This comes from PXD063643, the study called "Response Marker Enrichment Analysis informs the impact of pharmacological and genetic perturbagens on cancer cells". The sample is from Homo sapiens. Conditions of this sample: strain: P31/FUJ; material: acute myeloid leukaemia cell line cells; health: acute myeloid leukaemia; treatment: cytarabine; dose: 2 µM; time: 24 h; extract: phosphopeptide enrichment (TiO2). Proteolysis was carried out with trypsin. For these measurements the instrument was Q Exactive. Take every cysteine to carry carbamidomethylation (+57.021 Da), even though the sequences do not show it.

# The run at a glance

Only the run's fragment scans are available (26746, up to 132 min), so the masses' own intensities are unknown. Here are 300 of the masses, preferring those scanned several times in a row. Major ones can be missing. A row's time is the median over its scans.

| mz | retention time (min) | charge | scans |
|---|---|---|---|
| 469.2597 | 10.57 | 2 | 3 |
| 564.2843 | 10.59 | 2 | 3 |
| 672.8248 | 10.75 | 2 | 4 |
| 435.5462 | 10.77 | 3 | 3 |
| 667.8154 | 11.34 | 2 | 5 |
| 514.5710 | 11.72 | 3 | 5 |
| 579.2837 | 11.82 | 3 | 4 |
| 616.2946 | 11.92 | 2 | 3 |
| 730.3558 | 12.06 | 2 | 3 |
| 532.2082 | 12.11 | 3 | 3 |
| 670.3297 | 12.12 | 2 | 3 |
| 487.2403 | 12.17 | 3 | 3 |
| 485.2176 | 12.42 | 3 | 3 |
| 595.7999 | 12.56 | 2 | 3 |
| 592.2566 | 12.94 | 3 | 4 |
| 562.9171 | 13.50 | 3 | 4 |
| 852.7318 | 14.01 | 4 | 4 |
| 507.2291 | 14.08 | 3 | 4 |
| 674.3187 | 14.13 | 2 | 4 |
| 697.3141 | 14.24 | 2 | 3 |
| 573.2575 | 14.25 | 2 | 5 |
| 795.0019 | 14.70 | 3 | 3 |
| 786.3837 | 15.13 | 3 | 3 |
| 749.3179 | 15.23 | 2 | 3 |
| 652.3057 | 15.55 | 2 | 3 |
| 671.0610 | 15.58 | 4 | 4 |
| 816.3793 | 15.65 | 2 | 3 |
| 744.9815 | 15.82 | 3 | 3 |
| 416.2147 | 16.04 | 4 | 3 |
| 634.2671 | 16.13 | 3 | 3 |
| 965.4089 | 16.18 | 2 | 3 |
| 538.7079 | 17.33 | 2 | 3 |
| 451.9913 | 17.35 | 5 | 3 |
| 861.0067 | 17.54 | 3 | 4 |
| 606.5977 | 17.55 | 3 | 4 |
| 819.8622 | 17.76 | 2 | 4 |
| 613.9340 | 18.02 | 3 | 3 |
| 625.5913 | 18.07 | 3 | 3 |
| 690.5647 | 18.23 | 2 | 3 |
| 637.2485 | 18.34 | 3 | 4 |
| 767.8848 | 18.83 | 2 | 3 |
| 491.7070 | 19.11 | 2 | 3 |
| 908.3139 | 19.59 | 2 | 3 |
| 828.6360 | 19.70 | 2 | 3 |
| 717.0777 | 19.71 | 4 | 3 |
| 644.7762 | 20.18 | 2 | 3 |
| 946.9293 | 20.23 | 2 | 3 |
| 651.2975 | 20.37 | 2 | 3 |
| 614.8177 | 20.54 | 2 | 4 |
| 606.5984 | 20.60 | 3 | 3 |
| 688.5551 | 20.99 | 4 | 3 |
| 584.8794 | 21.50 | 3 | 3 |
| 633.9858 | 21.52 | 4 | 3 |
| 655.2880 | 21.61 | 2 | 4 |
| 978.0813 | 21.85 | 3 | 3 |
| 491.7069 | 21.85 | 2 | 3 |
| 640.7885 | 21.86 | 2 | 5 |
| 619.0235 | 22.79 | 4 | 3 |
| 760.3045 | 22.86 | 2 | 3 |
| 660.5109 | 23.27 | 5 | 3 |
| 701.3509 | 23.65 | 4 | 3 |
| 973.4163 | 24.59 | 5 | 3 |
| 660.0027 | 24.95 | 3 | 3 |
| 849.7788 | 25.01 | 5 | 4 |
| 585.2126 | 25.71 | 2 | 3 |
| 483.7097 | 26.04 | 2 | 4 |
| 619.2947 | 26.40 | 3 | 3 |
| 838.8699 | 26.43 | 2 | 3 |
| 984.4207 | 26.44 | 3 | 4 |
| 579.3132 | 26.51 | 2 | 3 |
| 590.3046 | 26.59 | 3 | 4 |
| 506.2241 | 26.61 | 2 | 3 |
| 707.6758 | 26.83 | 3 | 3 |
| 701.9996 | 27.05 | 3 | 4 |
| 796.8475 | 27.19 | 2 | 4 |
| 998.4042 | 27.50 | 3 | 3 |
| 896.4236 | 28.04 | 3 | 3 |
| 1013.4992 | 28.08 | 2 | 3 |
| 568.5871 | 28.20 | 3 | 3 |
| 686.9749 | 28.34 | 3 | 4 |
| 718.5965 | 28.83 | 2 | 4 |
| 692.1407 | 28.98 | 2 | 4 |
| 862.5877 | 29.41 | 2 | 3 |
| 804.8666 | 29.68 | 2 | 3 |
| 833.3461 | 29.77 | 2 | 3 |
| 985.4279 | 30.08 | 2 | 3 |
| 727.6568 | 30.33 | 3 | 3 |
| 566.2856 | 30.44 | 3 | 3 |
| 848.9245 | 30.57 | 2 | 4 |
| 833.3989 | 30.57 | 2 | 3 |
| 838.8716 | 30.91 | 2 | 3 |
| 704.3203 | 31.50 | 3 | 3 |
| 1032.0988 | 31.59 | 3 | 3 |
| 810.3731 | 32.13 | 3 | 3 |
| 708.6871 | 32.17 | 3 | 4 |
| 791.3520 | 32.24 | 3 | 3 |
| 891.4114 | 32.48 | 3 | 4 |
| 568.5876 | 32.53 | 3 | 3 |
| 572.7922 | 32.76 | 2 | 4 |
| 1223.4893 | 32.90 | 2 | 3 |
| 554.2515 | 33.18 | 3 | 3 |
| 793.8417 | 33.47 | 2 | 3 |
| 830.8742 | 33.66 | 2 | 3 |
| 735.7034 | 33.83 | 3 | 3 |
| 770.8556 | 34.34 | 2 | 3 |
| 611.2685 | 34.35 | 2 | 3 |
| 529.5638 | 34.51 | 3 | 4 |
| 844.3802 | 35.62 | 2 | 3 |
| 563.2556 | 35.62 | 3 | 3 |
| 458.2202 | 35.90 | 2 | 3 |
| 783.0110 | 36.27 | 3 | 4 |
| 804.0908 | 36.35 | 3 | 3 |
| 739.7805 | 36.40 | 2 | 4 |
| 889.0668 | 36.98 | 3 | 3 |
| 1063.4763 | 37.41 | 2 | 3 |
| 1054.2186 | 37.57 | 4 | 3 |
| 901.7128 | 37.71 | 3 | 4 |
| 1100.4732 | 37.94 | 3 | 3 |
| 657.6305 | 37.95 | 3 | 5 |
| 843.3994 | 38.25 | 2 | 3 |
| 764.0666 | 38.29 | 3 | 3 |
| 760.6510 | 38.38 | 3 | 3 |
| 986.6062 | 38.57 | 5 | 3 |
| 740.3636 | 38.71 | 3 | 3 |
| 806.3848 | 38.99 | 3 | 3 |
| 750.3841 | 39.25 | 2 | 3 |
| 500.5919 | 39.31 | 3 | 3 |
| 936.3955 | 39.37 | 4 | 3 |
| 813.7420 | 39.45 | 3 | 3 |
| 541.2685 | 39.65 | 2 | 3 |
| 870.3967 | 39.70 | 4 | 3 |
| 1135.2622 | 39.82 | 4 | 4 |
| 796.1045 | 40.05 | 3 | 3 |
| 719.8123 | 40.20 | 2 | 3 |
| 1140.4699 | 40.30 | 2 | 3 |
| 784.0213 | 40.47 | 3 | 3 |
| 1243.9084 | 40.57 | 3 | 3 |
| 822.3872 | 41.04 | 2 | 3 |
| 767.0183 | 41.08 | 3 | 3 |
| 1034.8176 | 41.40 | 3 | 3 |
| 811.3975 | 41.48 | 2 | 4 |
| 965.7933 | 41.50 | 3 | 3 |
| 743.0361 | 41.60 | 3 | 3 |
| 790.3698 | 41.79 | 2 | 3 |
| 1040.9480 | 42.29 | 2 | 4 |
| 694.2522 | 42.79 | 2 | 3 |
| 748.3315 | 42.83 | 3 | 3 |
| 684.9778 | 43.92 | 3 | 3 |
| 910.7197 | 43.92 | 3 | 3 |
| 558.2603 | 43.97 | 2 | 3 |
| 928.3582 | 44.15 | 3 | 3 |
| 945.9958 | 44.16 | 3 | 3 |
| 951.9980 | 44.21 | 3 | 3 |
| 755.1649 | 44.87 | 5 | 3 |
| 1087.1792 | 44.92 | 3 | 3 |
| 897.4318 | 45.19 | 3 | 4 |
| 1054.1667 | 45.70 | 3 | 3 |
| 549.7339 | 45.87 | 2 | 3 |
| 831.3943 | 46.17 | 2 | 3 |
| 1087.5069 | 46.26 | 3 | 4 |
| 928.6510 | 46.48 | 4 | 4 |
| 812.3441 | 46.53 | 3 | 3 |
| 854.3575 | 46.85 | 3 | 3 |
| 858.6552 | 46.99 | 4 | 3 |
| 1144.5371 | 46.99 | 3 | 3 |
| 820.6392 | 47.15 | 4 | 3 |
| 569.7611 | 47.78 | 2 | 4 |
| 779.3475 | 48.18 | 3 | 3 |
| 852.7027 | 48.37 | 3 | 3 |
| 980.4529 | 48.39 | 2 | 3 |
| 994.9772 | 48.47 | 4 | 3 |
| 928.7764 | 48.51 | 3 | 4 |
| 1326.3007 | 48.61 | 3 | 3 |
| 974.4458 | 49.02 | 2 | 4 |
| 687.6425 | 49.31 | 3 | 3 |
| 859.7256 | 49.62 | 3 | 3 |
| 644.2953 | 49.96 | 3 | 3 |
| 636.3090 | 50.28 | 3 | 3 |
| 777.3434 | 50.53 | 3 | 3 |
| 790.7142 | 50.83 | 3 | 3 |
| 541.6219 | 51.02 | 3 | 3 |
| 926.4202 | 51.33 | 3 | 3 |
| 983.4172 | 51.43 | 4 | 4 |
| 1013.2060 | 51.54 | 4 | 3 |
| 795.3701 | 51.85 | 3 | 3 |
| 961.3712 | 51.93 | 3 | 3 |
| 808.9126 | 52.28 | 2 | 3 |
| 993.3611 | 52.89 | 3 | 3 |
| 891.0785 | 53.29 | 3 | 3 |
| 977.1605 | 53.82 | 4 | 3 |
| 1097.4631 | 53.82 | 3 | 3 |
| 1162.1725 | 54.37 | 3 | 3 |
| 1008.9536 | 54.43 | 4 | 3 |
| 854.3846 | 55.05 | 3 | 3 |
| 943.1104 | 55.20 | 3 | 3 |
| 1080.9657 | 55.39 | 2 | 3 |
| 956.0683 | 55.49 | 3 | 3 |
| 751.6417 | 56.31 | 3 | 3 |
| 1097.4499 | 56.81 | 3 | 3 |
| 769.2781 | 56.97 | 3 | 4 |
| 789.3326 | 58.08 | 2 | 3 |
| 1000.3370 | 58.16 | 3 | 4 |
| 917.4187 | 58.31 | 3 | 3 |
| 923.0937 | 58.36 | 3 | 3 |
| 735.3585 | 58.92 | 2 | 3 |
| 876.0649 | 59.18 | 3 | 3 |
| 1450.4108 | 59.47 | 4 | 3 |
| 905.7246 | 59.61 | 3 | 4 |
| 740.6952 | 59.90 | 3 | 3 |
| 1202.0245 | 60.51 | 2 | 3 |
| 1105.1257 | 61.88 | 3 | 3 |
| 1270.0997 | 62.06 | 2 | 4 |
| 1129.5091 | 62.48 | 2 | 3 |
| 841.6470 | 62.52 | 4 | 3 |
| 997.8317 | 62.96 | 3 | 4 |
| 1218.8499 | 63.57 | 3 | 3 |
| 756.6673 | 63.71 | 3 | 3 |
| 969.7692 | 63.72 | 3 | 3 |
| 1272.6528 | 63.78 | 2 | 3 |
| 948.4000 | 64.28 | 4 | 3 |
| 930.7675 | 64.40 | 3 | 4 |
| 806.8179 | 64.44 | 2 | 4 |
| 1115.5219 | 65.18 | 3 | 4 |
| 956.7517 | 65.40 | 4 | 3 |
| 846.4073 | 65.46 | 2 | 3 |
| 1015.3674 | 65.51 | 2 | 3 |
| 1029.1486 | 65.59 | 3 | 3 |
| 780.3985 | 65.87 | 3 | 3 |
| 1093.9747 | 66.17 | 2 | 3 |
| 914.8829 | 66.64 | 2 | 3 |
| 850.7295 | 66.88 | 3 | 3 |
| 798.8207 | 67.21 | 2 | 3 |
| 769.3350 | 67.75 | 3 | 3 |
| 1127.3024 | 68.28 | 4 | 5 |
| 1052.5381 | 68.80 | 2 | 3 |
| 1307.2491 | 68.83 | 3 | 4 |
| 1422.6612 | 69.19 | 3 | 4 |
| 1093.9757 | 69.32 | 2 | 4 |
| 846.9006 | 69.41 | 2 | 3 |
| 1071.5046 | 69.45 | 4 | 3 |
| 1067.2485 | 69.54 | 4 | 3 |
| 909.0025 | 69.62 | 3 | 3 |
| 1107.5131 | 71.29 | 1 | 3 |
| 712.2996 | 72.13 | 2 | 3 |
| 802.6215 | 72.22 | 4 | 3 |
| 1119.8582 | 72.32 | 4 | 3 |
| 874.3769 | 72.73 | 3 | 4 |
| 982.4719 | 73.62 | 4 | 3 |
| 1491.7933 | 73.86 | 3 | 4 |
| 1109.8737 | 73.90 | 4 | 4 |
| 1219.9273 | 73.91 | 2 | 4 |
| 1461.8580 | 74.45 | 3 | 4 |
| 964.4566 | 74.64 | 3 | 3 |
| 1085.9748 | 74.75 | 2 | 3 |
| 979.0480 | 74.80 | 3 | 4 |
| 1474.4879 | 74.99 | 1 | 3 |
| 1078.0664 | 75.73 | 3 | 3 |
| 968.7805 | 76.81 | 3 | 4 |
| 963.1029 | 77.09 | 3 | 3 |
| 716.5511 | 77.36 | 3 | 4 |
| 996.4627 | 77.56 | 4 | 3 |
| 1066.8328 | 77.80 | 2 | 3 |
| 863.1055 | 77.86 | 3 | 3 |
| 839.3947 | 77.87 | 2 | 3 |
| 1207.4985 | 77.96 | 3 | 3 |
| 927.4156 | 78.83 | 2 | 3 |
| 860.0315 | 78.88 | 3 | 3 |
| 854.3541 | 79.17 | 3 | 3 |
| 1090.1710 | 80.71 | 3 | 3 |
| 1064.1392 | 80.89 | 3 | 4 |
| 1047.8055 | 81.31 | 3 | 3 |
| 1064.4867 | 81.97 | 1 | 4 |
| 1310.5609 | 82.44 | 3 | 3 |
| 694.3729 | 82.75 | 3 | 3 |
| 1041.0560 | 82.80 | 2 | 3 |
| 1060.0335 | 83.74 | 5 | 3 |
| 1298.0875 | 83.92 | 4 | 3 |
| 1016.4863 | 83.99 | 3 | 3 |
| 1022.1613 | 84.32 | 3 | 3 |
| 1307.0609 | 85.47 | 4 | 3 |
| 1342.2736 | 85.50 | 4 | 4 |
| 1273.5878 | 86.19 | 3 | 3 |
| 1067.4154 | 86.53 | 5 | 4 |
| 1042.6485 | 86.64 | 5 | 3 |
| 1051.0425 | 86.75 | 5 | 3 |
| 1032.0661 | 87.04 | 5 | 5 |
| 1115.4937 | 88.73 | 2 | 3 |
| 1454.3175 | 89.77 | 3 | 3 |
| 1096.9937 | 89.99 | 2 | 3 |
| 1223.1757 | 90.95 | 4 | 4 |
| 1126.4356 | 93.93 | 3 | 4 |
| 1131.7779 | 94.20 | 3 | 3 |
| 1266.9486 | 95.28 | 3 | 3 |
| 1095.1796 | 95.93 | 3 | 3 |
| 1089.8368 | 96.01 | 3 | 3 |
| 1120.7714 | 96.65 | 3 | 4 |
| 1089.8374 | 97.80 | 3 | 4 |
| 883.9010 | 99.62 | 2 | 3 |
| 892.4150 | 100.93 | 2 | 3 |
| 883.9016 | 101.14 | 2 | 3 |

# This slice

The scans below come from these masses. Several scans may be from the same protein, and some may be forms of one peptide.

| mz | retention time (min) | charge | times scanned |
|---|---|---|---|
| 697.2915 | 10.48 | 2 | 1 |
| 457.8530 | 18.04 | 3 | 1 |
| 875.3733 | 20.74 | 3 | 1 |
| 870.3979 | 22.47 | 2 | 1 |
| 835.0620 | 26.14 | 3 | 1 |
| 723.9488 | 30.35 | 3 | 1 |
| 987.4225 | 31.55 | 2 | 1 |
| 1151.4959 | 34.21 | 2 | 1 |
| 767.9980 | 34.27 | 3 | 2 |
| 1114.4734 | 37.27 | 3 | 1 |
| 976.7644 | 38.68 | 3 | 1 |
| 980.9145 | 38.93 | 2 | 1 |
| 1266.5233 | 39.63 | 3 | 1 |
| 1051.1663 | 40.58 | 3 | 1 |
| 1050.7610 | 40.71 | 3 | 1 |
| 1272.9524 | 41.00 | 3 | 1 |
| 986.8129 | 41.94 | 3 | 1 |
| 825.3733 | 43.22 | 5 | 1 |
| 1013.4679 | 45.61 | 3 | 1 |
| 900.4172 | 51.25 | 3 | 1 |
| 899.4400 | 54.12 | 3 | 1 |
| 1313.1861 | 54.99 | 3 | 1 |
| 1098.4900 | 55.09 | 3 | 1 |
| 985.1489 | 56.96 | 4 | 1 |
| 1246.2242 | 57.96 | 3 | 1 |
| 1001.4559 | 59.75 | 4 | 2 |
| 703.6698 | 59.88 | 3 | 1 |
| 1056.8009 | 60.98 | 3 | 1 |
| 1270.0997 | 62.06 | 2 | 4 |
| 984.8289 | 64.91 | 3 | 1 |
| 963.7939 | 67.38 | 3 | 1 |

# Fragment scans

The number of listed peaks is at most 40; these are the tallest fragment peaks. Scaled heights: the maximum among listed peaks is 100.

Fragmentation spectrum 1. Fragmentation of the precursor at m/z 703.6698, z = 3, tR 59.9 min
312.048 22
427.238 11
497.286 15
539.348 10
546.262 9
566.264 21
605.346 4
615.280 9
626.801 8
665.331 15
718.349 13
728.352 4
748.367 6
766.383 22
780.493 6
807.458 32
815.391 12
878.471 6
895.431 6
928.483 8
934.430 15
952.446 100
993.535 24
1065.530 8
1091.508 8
Ranking: {"TVLDTS[Phospho]YALIGETVNNYR": "doubtful", "T[Phospho]VLDTSYALIGETVNNYR": "doubtful", "TVLDT[Phospho]SYALIGETVNNYR": "doubtful", "TVLDTSY[Phospho]ALIGETVNNYR": "doubtful"}
Fragment ions, assuming the first: {"566.264": "y4", "665.331": "y5", "748.367": "y6-H2O", "766.383": "y6", "895.431": "y7", "934.430": "y8-H2O", "952.446": "y8", "1065.530": "y9"}

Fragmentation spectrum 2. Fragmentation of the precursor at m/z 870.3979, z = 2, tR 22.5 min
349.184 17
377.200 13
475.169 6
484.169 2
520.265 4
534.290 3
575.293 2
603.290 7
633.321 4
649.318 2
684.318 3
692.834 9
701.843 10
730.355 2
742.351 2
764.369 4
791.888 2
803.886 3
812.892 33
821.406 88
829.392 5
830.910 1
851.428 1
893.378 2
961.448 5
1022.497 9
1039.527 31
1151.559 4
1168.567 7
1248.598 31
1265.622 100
Ranking: {"S[Phospho]LGHPEPLSNGRPQGN": "fairly confident"}
Fragment ions: {"475.169": "b4", "520.265": "y10²⁺", "603.290": "b6-H3PO4", "633.321": "y12²⁺", "692.834": "y13-H2O²⁺", "701.843": "y13²⁺", "730.355": "y14²⁺", "742.351": "y7", "821.406": "parent-H3PO4²⁺", "829.392": "y8", "1022.497": "y10-NH3", "1039.527": "y10", "1168.567": "y11", "1248.598": "y12-NH3", "1265.622": "y12"}

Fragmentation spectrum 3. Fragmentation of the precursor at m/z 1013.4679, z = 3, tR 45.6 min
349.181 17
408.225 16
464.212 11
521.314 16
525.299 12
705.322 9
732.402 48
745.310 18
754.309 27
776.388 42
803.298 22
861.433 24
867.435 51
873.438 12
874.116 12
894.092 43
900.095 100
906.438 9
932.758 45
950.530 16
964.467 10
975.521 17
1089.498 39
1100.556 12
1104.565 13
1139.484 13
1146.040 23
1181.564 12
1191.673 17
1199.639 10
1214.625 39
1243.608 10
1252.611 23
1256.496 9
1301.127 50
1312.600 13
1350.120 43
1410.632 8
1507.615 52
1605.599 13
Ranking: {"ELPPAAAIGATSLVAAPHSS[Phospho]SSS[Phospho]PSKDSSR": "doubtful", "ELPPAAAIGATSLVAAPHS[Phospho]SSSS[Phospho]PSKDSSR": "doubtful", "ELPPAAAIGATSLVAAPHSSS[Phospho]SS[Phospho]PSKDSSR": "doubtful", "ELPPAAAIGATSLVAAPHSSSS[Phospho]S[Phospho]PSKDSSR": "doubtful"}
Fragment ions, assuming the first: {"349.181": "y3", "408.225": "int(PPAAA)", "464.212": "y4", "754.309": "y14-H3PO4²⁺", "776.388": "y7", "803.298": "y14²⁺", "932.758": "y28³⁺", "1089.498": "y22-H3PO4²⁺", "1146.040": "y23-H3PO4²⁺", "1181.564": "y24-H3PO4²⁺", "1252.611": "y26-H3PO4²⁺", "1301.127": "y27-H3PO4²⁺", "1350.120": "y27²⁺", "1507.615": "y14-H3PO4", "1605.599": "y14"}

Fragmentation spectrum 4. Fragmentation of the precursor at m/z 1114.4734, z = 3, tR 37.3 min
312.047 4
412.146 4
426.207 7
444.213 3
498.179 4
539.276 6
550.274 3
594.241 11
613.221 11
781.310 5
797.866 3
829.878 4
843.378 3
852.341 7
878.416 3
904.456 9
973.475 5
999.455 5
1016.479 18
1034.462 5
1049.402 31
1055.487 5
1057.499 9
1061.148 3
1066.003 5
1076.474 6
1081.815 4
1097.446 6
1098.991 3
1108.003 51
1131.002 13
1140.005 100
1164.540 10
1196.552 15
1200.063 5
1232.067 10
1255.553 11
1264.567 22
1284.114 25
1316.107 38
Ranking: {"[Acetyl]-S[Phospho]QGDSNPAAIPHAAEDIQGDDRWM[Oxidation]SQHNR": "tentative", "[Acetyl]-SQGDS[Phospho]NPAAIPHAAEDIQGDDRWM[Oxidation]SQHNR": "doubtful"}
Fragment ions, assuming the first: {"412.146": "b4-H3PO4", "613.221": "b6-H3PO4", "781.310": "b8-H3PO4", "829.878": "y13²⁺", "1081.815": "parent-H3PO4³⁺", "1097.446": "b21-H2O²⁺", "1108.003": "y19-CH4SO²⁺", "1131.002": "y19-H2O²⁺", "1140.005": "y19²⁺", "1196.552": "y20²⁺", "1200.063": "y21-CH4SO²⁺", "1232.067": "y21²⁺", "1284.114": "y23-CH4SO²⁺", "1316.107": "y23²⁺"}

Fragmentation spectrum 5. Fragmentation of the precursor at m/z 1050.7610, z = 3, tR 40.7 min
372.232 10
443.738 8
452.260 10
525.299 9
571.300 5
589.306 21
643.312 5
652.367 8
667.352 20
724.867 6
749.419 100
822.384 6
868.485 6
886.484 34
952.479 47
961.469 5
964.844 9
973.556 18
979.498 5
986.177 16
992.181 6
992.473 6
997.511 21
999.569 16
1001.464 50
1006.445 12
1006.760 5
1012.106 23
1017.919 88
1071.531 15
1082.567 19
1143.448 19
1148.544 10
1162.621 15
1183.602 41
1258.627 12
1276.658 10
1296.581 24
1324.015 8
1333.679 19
Ranking: {"KSGVS[Phospho]SDNEDDDDEEDGNYLHPSLFASK": "doubtful", "KSGVSS[Phospho]DNEDDDDEEDGNYLHPSLFASK": "doubtful", "KS[Phospho]GVSSDNEDDDDEEDGNYLHPSLFASK": "doubtful"}
Fragment ions, assuming the first: {"443.738": "y8²⁺", "643.312": "b7-H3PO4", "652.367": "y6", "667.352": "y12²⁺", "724.867": "y13²⁺", "749.419": "y7", "868.485": "y8-H2O", "886.484": "y8", "999.569": "y9", "1017.919": "y18-NH3²⁺", "1162.621": "y10", "1276.658": "y11", "1333.679": "y12"}

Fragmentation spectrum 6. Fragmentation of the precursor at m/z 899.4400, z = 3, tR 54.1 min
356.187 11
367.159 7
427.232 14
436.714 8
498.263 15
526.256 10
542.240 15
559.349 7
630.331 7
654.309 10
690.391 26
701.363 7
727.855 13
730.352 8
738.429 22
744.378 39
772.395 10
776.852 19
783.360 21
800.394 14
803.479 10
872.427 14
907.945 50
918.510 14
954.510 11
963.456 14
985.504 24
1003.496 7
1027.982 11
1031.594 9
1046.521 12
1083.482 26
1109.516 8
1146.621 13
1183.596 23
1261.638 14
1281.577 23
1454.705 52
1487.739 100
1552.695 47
Ranking: {"AAAAAAAATM[Oxidation]ALAAPSSPTPES[Phospho]PTMLTK isolated at M+1": "fairly confident"}
Fragment ions: {"356.187": "b5", "427.232": "b6", "498.263": "b7", "542.240": "y9²⁺", "690.391": "y6", "727.855": "y14-H3PO4²⁺", "776.852": "y14²⁺", "985.504": "y9-H3PO4", "1083.482": "y9", "1183.596": "y11-H3PO4", "1281.577": "y11", "1454.705": "y14-H3PO4", "1552.695": "y14"}

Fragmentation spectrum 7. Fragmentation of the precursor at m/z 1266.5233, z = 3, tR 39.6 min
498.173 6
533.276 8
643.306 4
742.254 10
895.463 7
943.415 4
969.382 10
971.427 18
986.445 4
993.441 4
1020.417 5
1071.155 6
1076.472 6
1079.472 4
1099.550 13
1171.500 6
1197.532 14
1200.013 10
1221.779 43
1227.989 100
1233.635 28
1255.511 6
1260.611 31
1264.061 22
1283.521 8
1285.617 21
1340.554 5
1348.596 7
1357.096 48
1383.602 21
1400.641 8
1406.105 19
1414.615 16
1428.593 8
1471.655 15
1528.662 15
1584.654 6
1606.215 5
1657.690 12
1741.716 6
Ranking: {"QEEEQDLDGEKGPSSEGPEEEDGEGFSFKYS[Phospho]PGK": "fairly confident", "QEEEQDLDGEKGPSSEGPEEEDGEGFS[Phospho]FKYSPGK": "doubtful"}
Fragment ions, assuming the first: {"533.276": "y5-H3PO4", "643.306": "y12-H3PO4²⁺", "742.254": "b6-NH3", "895.463": "y8-H3PO4", "969.382": "b8-H2O", "971.427": "y18-H3PO4²⁺", "993.441": "y8", "1020.417": "y18²⁺", "1079.472": "y20-H3PO4²⁺", "1099.550": "y10-H3PO4", "1171.500": "y22-H3PO4²⁺", "1197.532": "y10", "1200.013": "y23-H3PO4²⁺", "1227.989": "b23-NH3²⁺", "1264.061": "y24-H3PO4²⁺", "1283.521": "b11-H2O", "1285.617": "y12-H3PO4", "1340.554": "b12-H2O", "1357.096": "y26-H3PO4²⁺", "1383.602": "y12", "1400.641": "y13-H3PO4", "1406.105": "y26²⁺", "1414.615": "y27-H3PO4²⁺", "1528.662": "y29-H3PO4²⁺", "1741.716": "b16-NH3"}

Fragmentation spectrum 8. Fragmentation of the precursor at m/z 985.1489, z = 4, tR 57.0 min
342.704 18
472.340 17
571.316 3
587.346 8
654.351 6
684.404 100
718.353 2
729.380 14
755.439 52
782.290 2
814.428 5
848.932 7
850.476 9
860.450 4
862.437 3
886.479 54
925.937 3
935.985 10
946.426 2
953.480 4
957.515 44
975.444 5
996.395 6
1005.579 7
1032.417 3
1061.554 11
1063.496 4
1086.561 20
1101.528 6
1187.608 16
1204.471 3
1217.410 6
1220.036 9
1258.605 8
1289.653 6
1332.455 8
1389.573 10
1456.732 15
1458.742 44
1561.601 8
Ranking: {"IDEPSTPYHSM[Oxidation]MGDDEDACS[Phospho]DTEATEAMAPDILAR": "doubtful", "IDEPSTPYHSMM[Oxidation]GDDEDACS[Phospho]DTEATEAMAPDILAR": "doubtful"}
Fragment ions, assuming the first: {"342.704": "y6²⁺", "587.346": "y5", "684.404": "y6", "755.439": "y7", "886.479": "y8", "957.515": "y9", "1086.561": "y10", "1187.608": "y11"}

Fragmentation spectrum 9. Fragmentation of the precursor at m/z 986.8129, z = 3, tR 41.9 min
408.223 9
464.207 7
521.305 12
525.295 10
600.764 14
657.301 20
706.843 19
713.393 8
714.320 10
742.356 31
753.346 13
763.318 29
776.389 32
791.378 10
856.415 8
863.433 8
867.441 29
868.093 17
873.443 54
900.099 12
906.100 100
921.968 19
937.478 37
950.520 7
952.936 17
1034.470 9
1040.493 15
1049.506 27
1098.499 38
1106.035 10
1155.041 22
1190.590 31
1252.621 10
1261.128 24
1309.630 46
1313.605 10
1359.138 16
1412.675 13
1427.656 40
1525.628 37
Ranking: {"ELPPAAAIGATSLVAAPHSSSS[Phospho]SPSKDSSR": "doubtful", "ELPPAAAIGATSLVAAPHSSSSS[Phospho]PSKDSSR": "doubtful", "ELPPAAAIGATSLVAAPHSSS[Phospho]SSPSKDSSR": "doubtful", "ELPPAAAIGATSLVAAPHS[Phospho]SSSSPSKDSSR": "doubtful"}
Fragment ions, assuming the first: {"408.223": "int(PPAAA)", "464.207": "y4", "521.305": "int(PPAAAI)", "763.318": "y14²⁺", "776.389": "y7", "906.100": "y28³⁺", "1034.470": "y20²⁺", "1049.506": "y22-H3PO4²⁺", "1098.499": "y22²⁺", "1155.041": "y23²⁺", "1261.128": "y27-H3PO4²⁺", "1427.656": "y14-H3PO4", "1525.628": "y14"}

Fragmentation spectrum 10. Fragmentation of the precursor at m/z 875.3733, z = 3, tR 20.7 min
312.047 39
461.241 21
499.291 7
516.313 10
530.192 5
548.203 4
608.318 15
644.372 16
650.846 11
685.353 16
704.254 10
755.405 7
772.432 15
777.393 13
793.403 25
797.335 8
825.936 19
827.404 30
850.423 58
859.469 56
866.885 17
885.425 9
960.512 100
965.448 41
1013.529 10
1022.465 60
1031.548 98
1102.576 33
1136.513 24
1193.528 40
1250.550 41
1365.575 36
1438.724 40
Ranking: {"MAEESSSSSSSSS[Phospho]PTAATSQQQQLK": "tentative", "MAEESSSSSSSS[Phospho]SPTAATSQQQQLK": "doubtful"}
Fragment ions, assuming the first: {"499.291": "y4-NH3", "516.313": "y4", "530.192": "b5-H2O", "548.203": "b5", "644.372": "y5", "650.846": "y12²⁺", "685.353": "y13-H3PO4²⁺", "704.254": "b7-H2O", "755.405": "y6-NH3", "772.432": "y6", "859.469": "y7", "960.512": "y8", "1013.529": "y9-H2O", "1031.548": "y9", "1102.576": "y10"}

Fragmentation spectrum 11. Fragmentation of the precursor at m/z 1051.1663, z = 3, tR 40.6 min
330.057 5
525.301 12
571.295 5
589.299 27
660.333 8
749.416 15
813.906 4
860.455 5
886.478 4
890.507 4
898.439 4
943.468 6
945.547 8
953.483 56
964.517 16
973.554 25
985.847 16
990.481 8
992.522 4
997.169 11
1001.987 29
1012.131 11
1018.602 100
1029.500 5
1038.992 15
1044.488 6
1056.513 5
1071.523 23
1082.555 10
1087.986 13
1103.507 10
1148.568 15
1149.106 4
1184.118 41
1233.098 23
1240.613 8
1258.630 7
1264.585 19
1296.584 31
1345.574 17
Ranking: {"KQELANSSDATLPDRPLS[Phospho]PPLT[Phospho]APPTM[Oxidation]K": "tentative"}
Fragment ions: {"525.301": "y5-CH4SO", "571.295": "y5-H2O", "589.299": "y5", "660.333": "y6", "813.906": "b15²⁺", "898.439": "y16-H3PO4²⁺", "953.483": "b18-H3PO4²⁺", "1044.488": "b10", "1233.098": "b23-H3PO4²⁺", "1240.613": "b12-H2O", "1258.630": "b12"}

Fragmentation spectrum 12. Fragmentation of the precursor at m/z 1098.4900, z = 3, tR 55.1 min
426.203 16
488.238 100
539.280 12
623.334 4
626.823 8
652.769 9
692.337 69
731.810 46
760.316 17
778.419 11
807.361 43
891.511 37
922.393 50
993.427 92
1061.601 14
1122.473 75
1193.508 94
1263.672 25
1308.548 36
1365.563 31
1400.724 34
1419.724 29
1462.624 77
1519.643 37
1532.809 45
Ranking: {"SQLQALHIGLDSSS[Phospho]IGSGPGDAEADDGFPESR": "tentative", "SQLQALHIGLDSS[Phospho]SIGSGPGDAEADDGFPESR": "doubtful", "SQLQALHIGLDSSSIGS[Phospho]GPGDAEADDGFPESR": "doubtful", "SQLQALHIGLDS[Phospho]SSIGSGPGDAEADDGFPESR": "doubtful"}
Fragment ions, assuming the first: {"488.238": "y4", "623.334": "b12-H2O²⁺", "692.337": "y6", "731.810": "y14²⁺", "760.316": "y15²⁺", "778.419": "b7", "807.361": "y7", "891.511": "b8", "922.393": "y8", "993.427": "y9", "1061.601": "b10", "1122.473": "y10", "1193.508": "y11", "1263.672": "b12", "1308.548": "y12", "1365.563": "y13", "1419.724": "b14-H3PO4", "1462.624": "y14", "1519.643": "y15", "1532.809": "b15-H3PO4"}

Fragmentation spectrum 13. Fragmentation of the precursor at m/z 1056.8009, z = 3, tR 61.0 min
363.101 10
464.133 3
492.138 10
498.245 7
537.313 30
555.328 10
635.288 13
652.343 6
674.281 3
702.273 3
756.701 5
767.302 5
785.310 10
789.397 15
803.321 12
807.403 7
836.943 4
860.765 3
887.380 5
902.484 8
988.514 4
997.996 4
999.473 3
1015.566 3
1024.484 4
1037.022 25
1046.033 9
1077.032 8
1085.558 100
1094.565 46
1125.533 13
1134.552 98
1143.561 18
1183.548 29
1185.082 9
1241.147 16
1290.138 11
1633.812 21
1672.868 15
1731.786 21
Ranking: {"SCDEPLTPPPHS[Phospho]PTSMLQLIHDPVS[Phospho]PR": "tentative", "SCDEPLT[Phospho]PPPHSPTSMLQLIHDPVS[Phospho]PR": "doubtful"}
Fragment ions, assuming the first: {"492.138": "b4", "537.313": "y5-H3PO4", "635.288": "y5", "652.343": "y6-H3PO4", "674.281": "a6", "702.273": "b6", "785.310": "b7-H2O", "789.397": "y7-H3PO4", "803.321": "b7", "836.943": "y15-H3PO4²⁺", "887.380": "y7", "902.484": "y8-H3PO4", "1015.566": "y9-H3PO4", "1134.552": "y20-H3PO4²⁺", "1183.548": "y20²⁺", "1185.082": "y21-H3PO4²⁺", "1290.138": "y23-H3PO4²⁺", "1672.868": "y15-H3PO4"}

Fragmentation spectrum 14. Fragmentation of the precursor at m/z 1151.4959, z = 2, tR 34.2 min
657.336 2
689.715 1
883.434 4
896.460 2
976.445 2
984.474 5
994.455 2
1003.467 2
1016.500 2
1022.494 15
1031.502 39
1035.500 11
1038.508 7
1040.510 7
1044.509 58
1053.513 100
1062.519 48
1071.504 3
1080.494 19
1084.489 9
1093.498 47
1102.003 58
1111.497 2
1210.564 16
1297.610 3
Ranking: {"KRPTSTS[Phospho]S[Phospho]SPETPEFSTFR": "doubtful", "KRPTS[Phospho]TS[Phospho]SSPETPEFSTFR": "doubtful", "KRPTS[Phospho]TSS[Phospho]SPETPEFSTFR": "doubtful", "KRPTSTSS[Phospho]S[Phospho]PETPEFSTFR": "doubtful"}
Fragment ions, assuming the first: {"657.336": "y5", "883.434": "y7", "984.474": "y8", "994.455": "b9-H3PO4", "1210.564": "y10", "1297.610": "y11"}

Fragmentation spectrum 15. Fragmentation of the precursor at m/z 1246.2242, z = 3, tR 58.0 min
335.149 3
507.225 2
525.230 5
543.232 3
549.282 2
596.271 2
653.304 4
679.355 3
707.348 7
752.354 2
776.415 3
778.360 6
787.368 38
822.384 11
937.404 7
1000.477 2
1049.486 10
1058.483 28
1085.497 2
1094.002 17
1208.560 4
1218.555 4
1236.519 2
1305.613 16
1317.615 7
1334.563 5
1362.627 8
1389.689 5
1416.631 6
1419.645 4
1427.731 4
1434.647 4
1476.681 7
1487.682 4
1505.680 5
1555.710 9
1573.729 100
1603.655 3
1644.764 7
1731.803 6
Ranking: {"TLGS[Phospho]QSFNTSDSAM[Oxidation]LTPPSS[Phospho]PPPPPPPGEEPATLR": "doubtful", "TLGSQS[Phospho]FNTSDSAM[Oxidation]LTPPSS[Phospho]PPPPPPPGEEPATLR": "doubtful"}
Fragment ions, assuming the first: {"679.355": "y13²⁺", "776.415": "y15²⁺", "1000.477": "y19²⁺", "1317.615": "y25²⁺"}

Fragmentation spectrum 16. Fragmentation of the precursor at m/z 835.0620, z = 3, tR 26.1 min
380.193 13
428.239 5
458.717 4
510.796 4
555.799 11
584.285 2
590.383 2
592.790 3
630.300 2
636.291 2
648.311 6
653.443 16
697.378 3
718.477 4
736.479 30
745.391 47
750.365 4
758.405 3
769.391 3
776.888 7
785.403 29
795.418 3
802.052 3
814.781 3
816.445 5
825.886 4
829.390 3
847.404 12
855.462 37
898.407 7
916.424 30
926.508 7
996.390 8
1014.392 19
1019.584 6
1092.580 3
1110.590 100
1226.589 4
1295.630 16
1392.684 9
Ranking: {"S[Phospho]PPTQHTGQPPGQPSAPSQLSAPR": "leaning", "SPPT[Phospho]QHTGQPPGQPSAPSQLSAPR": "doubtful", "SPPTQHT[Phospho]GQPPGQPSAPSQLSAPR": "doubtful"}
Fragment ions, assuming the first: {"380.193": "int(GQPP)", "428.239": "y8²⁺", "458.717": "b9-H3PO4²⁺", "555.799": "y11²⁺", "584.285": "b12-H3PO4²⁺", "630.300": "b6-H3PO4", "648.311": "b13-H3PO4²⁺", "745.391": "y15²⁺", "758.405": "y7", "829.390": "parent-NH3³⁺", "855.462": "y8", "916.424": "b9-H3PO4", "926.508": "y9", "996.390": "b9-H2O", "1014.392": "b9", "1092.580": "y11-H2O", "1110.590": "y11", "1295.630": "b13-H3PO4", "1392.684": "b14-H3PO4"}

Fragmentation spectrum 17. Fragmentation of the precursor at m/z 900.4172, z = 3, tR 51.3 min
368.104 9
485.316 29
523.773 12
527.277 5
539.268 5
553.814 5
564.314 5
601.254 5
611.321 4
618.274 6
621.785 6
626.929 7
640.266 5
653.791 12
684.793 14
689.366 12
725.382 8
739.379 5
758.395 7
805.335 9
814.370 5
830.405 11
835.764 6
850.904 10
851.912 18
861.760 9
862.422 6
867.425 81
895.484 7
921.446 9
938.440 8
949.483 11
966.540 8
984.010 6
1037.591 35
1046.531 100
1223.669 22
Ranking: {"DSAS[Phospho]PSTSSFCLGVSVAASSHVPIQK": "doubtful", "DSASPS[Phospho]TSSFCLGVSVAASSHVPIQK": "doubtful", "DS[Phospho]ASPSTSSFCLGVSVAASSHVPIQK": "doubtful", "DSASPSTSS[Phospho]FCLGVSVAASSHVPIQK": "doubtful"}
Fragment ions, assuming the first: {"485.316": "y4", "895.484": "y8", "966.540": "y9", "1037.591": "y10", "1223.669": "y12"}

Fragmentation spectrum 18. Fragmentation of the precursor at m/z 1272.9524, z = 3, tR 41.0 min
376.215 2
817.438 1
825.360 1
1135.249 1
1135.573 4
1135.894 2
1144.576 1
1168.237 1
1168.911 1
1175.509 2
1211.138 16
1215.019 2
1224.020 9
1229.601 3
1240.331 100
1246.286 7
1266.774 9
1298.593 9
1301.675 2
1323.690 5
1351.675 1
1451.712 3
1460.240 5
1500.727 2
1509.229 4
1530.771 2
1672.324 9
Ranking: {"SLDGAAAVDSADRS[Phospho]PRPTSAPAITQGQVAEGGVLDASAK": "tentative"}
Fragment ions: {"376.215": "y4", "817.438": "y9", "825.360": "b16²⁺", "1211.138": "y25²⁺", "1298.593": "b14-H3PO4", "1301.675": "y14", "1323.690": "y27-H3PO4²⁺", "1351.675": "b28-H3PO4²⁺", "1451.712": "b30-H3PO4²⁺", "1460.240": "y30-H3PO4²⁺", "1500.727": "b30²⁺", "1509.229": "y30²⁺", "1530.771": "y16", "1672.324": "b35-H3PO4²⁺"}

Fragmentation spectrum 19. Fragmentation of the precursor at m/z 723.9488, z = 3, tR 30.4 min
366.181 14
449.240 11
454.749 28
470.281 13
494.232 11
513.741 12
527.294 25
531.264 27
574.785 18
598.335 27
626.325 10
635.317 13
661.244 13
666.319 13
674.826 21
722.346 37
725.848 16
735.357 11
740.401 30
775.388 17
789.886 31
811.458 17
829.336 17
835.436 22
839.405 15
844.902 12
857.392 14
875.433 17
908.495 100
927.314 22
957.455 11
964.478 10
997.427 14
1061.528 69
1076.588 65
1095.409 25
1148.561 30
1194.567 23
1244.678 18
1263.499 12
Ranking: no confident match

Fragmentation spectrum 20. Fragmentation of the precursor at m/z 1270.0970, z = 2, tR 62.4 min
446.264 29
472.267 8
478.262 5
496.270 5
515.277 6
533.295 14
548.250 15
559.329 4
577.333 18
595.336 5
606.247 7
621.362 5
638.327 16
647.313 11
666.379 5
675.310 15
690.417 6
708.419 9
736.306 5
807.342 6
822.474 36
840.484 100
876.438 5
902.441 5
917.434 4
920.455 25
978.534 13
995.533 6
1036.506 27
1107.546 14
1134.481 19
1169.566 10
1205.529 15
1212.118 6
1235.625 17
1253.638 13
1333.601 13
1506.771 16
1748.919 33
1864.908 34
Ranking: {"TPSPLVLEGTIEQSS[Phospho]PPLS[Phospho]PTTK": "doubtful", "TPS[Phospho]PLVLEGTIEQSSPPLS[Phospho]PTTK": "doubtful", "T[Phospho]PSPLVLEGTIEQSSPPLS[Phospho]PTTK": "doubtful", "TPS[Phospho]PLVLEGTIEQSS[Phospho]PPLSPTTK": "doubtful"}
Fragment ions, assuming the first: {"446.264": "y4", "478.262": "b5-H2O", "496.270": "b5", "515.277": "y5-H3PO4", "577.333": "b6-H2O", "595.336": "b6", "690.417": "b7-H2O", "708.419": "b7", "822.474": "y8-H3PO4", "902.441": "y8-H2O", "920.455": "y8", "995.533": "b10", "1333.601": "y12-H3PO4"}

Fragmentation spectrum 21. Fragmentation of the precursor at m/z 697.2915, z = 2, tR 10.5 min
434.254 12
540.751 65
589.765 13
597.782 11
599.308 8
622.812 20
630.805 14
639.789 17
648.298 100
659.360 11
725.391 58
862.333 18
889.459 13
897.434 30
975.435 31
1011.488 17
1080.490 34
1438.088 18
Ranking: {"TNS[Phospho]GGGDGPHISSK": "confident"}
Fragment ions: {"434.254": "y4", "540.751": "y12-H3PO4²⁺", "597.782": "y13-H3PO4²⁺", "648.298": "parent-H3PO4²⁺", "725.391": "y7", "862.333": "b10-H3PO4", "897.434": "y9", "975.435": "b11-H3PO4", "1011.488": "y11", "1080.490": "y12-H3PO4"}

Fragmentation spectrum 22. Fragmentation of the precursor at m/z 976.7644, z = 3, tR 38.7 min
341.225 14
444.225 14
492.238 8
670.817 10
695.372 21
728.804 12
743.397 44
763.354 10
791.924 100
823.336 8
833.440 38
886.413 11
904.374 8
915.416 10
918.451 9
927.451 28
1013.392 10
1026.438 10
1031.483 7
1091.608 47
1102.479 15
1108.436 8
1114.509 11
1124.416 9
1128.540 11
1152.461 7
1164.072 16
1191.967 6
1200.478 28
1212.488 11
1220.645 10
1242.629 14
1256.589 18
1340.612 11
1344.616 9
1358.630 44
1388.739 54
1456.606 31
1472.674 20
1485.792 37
Ranking: {"SEPVKEESSELEQPFAQDTS[Phospho]SVGPDR": "tentative", "SEPVKEESSELEQPFAQDTSS[Phospho]VGPDR": "doubtful", "SEPVKEESSELEQPFAQDT[Phospho]SSVGPDR": "doubtful"}
Fragment ions, assuming the first: {"444.225": "int(QPFA)", "728.804": "y13²⁺", "886.413": "b8", "915.416": "y9-H3PO4", "1013.392": "y9", "1102.479": "b10", "1114.509": "y11-H3PO4", "1124.416": "y10-NH3", "1212.488": "y11", "1344.616": "b12", "1358.630": "y13-H3PO4", "1456.606": "y13", "1472.674": "b13"}

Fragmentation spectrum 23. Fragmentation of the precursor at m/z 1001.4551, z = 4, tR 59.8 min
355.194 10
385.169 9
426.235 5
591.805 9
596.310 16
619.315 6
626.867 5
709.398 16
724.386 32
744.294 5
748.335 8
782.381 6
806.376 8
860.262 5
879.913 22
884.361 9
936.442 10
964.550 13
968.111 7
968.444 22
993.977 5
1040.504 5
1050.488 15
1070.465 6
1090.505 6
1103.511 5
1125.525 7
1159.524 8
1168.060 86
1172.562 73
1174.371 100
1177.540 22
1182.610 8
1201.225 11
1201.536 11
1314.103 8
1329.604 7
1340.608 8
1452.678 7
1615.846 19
Ranking: {"DSSLPGDLHVTSGPES[Phospho]PFNNIFNDVDKSEDLPSHQK": "doubtful", "DS[Phospho]SLPGDLHVTSGPESPFNNIFNDVDKSEDLPSHQK": "doubtful", "DSS[Phospho]LPGDLHVTSGPESPFNNIFNDVDKSEDLPSHQK": "doubtful", "DSSLPGDLHVTS[Phospho]GPESPFNNIFNDVDKSEDLPSHQK": "doubtful"}
Fragment ions, assuming the first: {"355.194": "y6²⁺", "385.169": "b4-H2O", "596.310": "y5", "619.315": "int(PGDLHV)", "709.398": "y6", "806.376": "y14²⁺", "879.913": "y15²⁺", "936.442": "y16²⁺", "1040.504": "y9", "1050.488": "y18²⁺", "1172.562": "y20²⁺"}

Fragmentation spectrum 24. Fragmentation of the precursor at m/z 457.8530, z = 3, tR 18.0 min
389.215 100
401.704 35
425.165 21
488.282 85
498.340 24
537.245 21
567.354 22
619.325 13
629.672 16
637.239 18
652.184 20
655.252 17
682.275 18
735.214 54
Ranking: {"SHS[Phospho]METMVGGQK": "tentative", "S[Phospho]HSMETMVGGQK": "tentative"}
Fragment ions, assuming the first: {"389.215": "y4", "425.165": "b4-H3PO4", "488.282": "y5", "619.325": "y6", "652.184": "b5", "655.252": "b6-H3PO4", "735.214": "b6-H2O"}

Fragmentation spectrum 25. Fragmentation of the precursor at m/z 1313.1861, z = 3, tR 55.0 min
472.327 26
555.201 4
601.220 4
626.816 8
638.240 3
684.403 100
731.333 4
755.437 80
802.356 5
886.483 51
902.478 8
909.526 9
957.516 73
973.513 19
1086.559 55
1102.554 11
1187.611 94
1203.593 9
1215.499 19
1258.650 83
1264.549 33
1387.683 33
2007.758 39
Ranking: {"IDEPST[Phospho]PYHSM[Oxidation]MGDDEDACSDTEATEAMAPDILAR": "doubtful", "IDEPSTPYHSM[Oxidation]MGDDEDACS[Phospho]DTEATEAMAPDILAR": "doubtful", "IDEPSTPYHSMM[Oxidation]GDDEDACS[Phospho]DTEATEAMAPDILAR": "doubtful", "IDEPS[Phospho]TPYHSM[Oxidation]MGDDEDACSDTEATEAMAPDILAR": "doubtful"}
Fragment ions, assuming the first: {"472.327": "y4", "684.403": "y6", "755.437": "y7", "886.483": "y8", "957.516": "y9", "1086.559": "y10", "1187.611": "y11", "1258.650": "y12", "1387.683": "y13"}

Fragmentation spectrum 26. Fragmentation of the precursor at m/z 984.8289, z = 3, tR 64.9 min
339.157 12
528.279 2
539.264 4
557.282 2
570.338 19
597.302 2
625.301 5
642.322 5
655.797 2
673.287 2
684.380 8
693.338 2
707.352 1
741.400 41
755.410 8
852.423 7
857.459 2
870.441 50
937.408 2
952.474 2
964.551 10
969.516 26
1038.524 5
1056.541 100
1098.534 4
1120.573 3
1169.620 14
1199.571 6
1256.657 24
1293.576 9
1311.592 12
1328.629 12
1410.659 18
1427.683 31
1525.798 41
Ranking: {"LDLWNLNNDTEVPTASISVEGNPALNR": "confident"}
Fragment ions: {"528.279": "b4", "570.338": "y5", "625.301": "b5-NH3", "642.322": "b5", "684.380": "y6", "741.400": "y7", "755.410": "b6", "852.423": "b7-NH3", "870.441": "y8", "952.474": "y9-NH3", "969.516": "y9", "1038.524": "y10-H2O", "1056.541": "y10", "1098.534": "b9", "1169.620": "y11", "1199.571": "b10", "1256.657": "y12", "1311.592": "b11-NH3", "1328.629": "b11", "1410.659": "b12-NH3", "1427.683": "b12", "1525.798": "y15"}

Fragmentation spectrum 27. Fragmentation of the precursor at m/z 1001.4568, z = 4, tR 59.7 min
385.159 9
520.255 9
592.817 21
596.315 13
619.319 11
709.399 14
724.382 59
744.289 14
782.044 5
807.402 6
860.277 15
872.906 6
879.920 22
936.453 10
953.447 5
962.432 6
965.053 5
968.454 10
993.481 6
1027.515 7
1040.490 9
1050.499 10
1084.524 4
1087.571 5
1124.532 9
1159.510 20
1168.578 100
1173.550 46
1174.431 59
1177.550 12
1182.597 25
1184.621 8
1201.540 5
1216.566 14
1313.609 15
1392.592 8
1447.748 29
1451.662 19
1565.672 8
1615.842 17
Ranking: {"DSSLPGDLHVTSGPES[Phospho]PFNNIFNDVDKSEDLPSHQK": "doubtful", "DSS[Phospho]LPGDLHVTSGPESPFNNIFNDVDKSEDLPSHQK": "doubtful", "DS[Phospho]SLPGDLHVTSGPESPFNNIFNDVDKSEDLPSHQK": "doubtful", "DSSLPGDLHVTS[Phospho]GPESPFNNIFNDVDKSEDLPSHQK": "doubtful"}
Fragment ions, assuming the first: {"596.315": "y5", "619.319": "int(PGDLHV)", "709.399": "y6", "782.044": "y20³⁺", "807.402": "y7-NH3", "879.920": "y15²⁺", "936.453": "y16²⁺", "993.481": "y17²⁺", "1040.490": "y9", "1050.499": "y18²⁺", "1168.578": "y10"}

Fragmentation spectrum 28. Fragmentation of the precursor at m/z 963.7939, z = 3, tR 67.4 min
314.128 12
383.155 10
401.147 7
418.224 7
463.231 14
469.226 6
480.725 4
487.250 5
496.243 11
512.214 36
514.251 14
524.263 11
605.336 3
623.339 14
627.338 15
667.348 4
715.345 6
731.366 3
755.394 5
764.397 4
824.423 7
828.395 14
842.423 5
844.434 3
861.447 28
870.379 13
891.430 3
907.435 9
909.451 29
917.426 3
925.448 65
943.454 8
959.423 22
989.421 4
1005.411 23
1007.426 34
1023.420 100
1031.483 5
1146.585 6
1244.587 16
Ranking: {"EAEALLQSMGLTPESPIVPPPM[Oxidation]S[Phospho]PSSK": "leaning"}
Fragment ions: {"383.155": "b4-H2O", "418.224": "y4", "463.231": "y9-H3PO4²⁺", "487.250": "y5-H3PO4", "496.243": "b5-H2O", "512.214": "y9²⁺", "514.251": "b5", "623.339": "int(PESPIV)", "627.338": "b6", "755.394": "b7", "824.423": "b8-H2O", "828.395": "y8-H3PO4", "842.423": "b8", "925.448": "y9-H3PO4", "959.423": "y9-CH4SO", "1005.411": "y9-H2O", "1023.420": "y9"}

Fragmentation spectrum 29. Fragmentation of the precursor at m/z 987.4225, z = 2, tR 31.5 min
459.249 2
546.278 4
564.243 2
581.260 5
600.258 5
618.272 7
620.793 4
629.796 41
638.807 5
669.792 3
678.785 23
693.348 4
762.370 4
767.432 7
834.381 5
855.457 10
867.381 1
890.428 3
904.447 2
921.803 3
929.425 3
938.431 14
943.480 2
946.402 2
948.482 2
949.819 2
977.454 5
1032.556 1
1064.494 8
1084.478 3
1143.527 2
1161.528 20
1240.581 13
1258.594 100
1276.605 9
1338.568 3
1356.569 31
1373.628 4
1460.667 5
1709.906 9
Ranking: {"LGGSTSDPPSSQS[Phospho]FSFHR": "leaning", "LGGSTSDPPSS[Phospho]QSFSFHR": "doubtful"}
Fragment ions, assuming the first: {"459.249": "y3", "546.278": "y4", "600.258": "b7-H2O", "618.272": "b7", "629.796": "y11-H3PO4²⁺", "669.792": "y11-H2O²⁺", "678.785": "y11²⁺", "693.348": "y5", "762.370": "y6-H3PO4", "890.428": "y7-H3PO4", "938.431": "parent-H3PO4²⁺", "977.454": "y8-H3PO4", "1064.494": "y9-H3PO4", "1161.528": "y10-H3PO4", "1258.594": "y11-H3PO4", "1338.568": "y11-H2O", "1356.569": "y11", "1373.628": "y12-H3PO4", "1460.667": "y13-H3PO4"}

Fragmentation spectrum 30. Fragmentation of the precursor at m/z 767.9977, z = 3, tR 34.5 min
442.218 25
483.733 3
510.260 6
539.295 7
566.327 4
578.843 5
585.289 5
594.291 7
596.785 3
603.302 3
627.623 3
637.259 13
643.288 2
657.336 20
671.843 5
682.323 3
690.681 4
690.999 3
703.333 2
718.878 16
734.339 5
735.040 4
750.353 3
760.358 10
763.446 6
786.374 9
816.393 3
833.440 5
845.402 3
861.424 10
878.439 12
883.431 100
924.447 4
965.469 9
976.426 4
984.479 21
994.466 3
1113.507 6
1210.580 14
Ranking: {"KRPTS[Phospho]TSSS[Phospho]PETPEFSTFR": "doubtful", "KRPTSTS[Phospho]SS[Phospho]PETPEFSTFR": "doubtful", "KRPTSTSS[Phospho]S[Phospho]PETPEFSTFR": "doubtful", "KRPT[Phospho]STSSS[Phospho]PETPEFSTFR": "doubtful"}
Fragment ions, assuming the first: {"442.218": "y7²⁺", "483.733": "y8-H2O²⁺", "510.260": "y4", "596.785": "y10-H2O²⁺", "657.336": "y5", "786.374": "y6", "883.431": "y7", "984.479": "y8", "1113.507": "y9", "1210.580": "y10"}

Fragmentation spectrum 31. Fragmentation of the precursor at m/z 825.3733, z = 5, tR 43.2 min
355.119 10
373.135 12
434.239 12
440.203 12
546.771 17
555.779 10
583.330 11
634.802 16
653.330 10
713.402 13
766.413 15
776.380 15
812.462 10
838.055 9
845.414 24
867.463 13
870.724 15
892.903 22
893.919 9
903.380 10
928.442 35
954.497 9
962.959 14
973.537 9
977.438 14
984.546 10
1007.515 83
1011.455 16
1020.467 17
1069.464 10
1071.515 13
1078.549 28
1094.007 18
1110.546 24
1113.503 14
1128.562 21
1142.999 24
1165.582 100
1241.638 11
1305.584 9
Ranking: {"RPPSQSLTSSSLSSPDIFDS[Phospho]PS[Phospho]PEEDKEEHISLAHR": "fairly confident"}
Fragment ions: {"434.239": "b8²⁺", "555.779": "b11-H2O²⁺", "583.330": "y5", "653.330": "b6", "766.413": "b7", "845.414": "y14²⁺", "867.463": "b8", "903.380": "y22³⁺", "928.442": "y16-H3PO4²⁺", "954.497": "b9", "977.438": "y16²⁺", "1069.464": "y18-H3PO4²⁺", "1110.546": "b11-H2O", "1128.562": "b11", "1142.999": "y19-H3PO4²⁺", "1241.638": "b12", "1305.584": "y22-H3PO4²⁺"}

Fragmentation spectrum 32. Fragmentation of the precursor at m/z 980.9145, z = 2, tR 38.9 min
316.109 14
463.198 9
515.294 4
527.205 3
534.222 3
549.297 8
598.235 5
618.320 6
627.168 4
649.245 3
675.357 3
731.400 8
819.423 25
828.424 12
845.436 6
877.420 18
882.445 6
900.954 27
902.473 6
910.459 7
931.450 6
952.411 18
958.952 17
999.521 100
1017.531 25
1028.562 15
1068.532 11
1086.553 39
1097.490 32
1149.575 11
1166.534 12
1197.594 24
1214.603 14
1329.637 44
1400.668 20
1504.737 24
Ranking: {"ADEFADQSPGNLS[Phospho]SSSLR": "fairly confident"}
Fragment ions: {"316.109": "b3", "534.222": "b5", "549.297": "y5", "618.320": "y6-H3PO4", "649.245": "b6", "731.400": "y7-H3PO4", "845.436": "y8-H3PO4", "902.473": "y9-H3PO4", "999.521": "y10-H3PO4", "1086.553": "y11-H3PO4", "1097.490": "y10", "1166.534": "y11-H2O", "1214.603": "y12-H3PO4", "1329.637": "y13-H3PO4", "1400.668": "y14-H3PO4"}

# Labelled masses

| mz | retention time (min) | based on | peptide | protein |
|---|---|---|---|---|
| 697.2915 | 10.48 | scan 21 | TNS[Phospho]GGGDGPHISSK | RBM33 |
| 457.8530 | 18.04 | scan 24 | SHS[Phospho]METMVGGQK (site uncertain) | RAP1GAP2 |
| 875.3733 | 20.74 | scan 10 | MAEESSSSSSSSS[Phospho]PTAATSQQQQLK (uncertain) | CUL4B, if the peptide is right |
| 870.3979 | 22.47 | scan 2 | S[Phospho]LGHPEPLSNGRPQGN | PSEN1 |
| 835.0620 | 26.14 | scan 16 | S[Phospho]PPTQHTGQPPGQPSAPSQLSAPR (site uncertain) | ARHGAP17 |
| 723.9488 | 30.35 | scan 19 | unlabelled | - |
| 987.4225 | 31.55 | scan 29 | LGGSTSDPPSSQS[Phospho]FSFHR (site uncertain) | SNTB1 |
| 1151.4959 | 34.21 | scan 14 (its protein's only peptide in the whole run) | KRPTSTS[Phospho]S[Phospho]SPETPEFSTFR (only a guess) | HIDE1, if the peptide is right (rests on one peptide) |
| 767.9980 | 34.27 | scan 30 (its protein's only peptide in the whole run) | KRPTS[Phospho]TSSS[Phospho]PETPEFSTFR (only a guess) | HIDE1, if the peptide is right (rests on one peptide) |
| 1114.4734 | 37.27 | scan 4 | [Acetyl]-S[Phospho]QGDSNPAAIPHAAEDIQGDDRWM[Oxidation]SQHNR (only a guess) | PAFAH1B2, if the peptide is right |
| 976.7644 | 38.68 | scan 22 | SEPVKEESSELEQPFAQDTS[Phospho]SVGPDR (site uncertain) | SAFB (or a close relative) |
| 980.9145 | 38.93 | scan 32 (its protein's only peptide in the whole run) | ADEFADQSPGNLS[Phospho]SSSLR | BORA (rests on one peptide) |
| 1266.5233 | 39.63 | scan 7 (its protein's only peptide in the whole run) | QEEEQDLDGEKGPSSEGPEEEDGEGFSFKYS[Phospho]PGK (site uncertain) | MXRA7 (rests on one peptide) |
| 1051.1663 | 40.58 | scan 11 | KQELANSSDATLPDRPLS[Phospho]PPLT[Phospho]APPTM[Oxidation]K (uncertain) | RAP1GAP2, if the peptide is right |
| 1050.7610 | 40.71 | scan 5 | KSGVS[Phospho]SDNEDDDDEEDGNYLHPSLFASK (site uncertain) | SFSWAP |
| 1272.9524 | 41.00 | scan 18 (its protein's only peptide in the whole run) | SLDGAAAVDSADRS[Phospho]PRPTSAPAITQGQVAEGGVLDASAK (uncertain) | EPB41, if the peptide is right (rests on one peptide) |
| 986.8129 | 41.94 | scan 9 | ELPPAAAIGATSLVAAPHSSSS[Phospho]SPSKDSSR (only a guess) | GAPVD1, if the peptide is right |
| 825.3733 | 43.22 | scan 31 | RPPSQSLTSSSLSSPDIFDS[Phospho]PS[Phospho]PEEDKEEHISLAHR | SH3KBP1 |
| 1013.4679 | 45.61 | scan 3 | ELPPAAAIGATSLVAAPHSS[Phospho]SSS[Phospho]PSKDSSR (only a guess) | GAPVD1, if the peptide is right |
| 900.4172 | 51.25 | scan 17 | DSAS[Phospho]PSTSSFCLGVSVAASSHVPIQK (only a guess) | CUL4B, if the peptide is right |
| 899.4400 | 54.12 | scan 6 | AAAAAAAATM[Oxidation]ALAAPSSPTPES[Phospho]PTMLTK isolated at M+1 | INCENP |
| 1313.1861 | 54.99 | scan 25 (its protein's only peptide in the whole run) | IDEPST[Phospho]PYHSM[Oxidation]MGDDEDACSDTEATEAMAPDILAR (only a guess) | PPP1R2, if the peptide is right (rests on one peptide) |
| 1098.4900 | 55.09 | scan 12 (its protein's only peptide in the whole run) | SQLQALHIGLDSSS[Phospho]IGSGPGDAEADDGFPESR (site uncertain) | ROCK2 (rests on one peptide) |
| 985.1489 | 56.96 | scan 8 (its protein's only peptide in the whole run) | IDEPSTPYHSM[Oxidation]MGDDEDACS[Phospho]DTEATEAMAPDILAR (only a guess) | PPP1R2, if the peptide is right (rests on one peptide) |
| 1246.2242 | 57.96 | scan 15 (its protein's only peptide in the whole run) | TLGS[Phospho]QSFNTSDSAM[Oxidation]LTPPSS[Phospho]PPPPPPPGEEPATLR (only a guess) | MICAL3, if the peptide is right (rests on one peptide) |
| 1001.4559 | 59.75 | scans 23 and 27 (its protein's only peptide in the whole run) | DSSLPGDLHVTSGPES[Phospho]PFNNIFNDVDKSEDLPSHQK (site uncertain) | LMTK2 (rests on one peptide) |
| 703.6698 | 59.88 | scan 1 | TVLDTS[Phospho]YALIGETVNNYR (site uncertain) | CENPC |
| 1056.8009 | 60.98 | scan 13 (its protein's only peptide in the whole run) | SCDEPLTPPPHS[Phospho]PTSMLQLIHDPVS[Phospho]PR (site uncertain) | KDM2A (rests on one peptide) |
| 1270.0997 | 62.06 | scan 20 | TPSPLVLEGTIEQSS[Phospho]PPLS[Phospho]PTTK (only a guess) | LSP1, if the peptide is right |
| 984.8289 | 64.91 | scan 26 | LDLWNLNNDTEVPTASISVEGNPALNR | DYNC1I2 |
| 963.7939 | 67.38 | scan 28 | EAEALLQSMGLTPESPIVPPPM[Oxidation]S[Phospho]PSSK (uncertain) | a variant or close relative of DYNC1I2, if the peptide is right |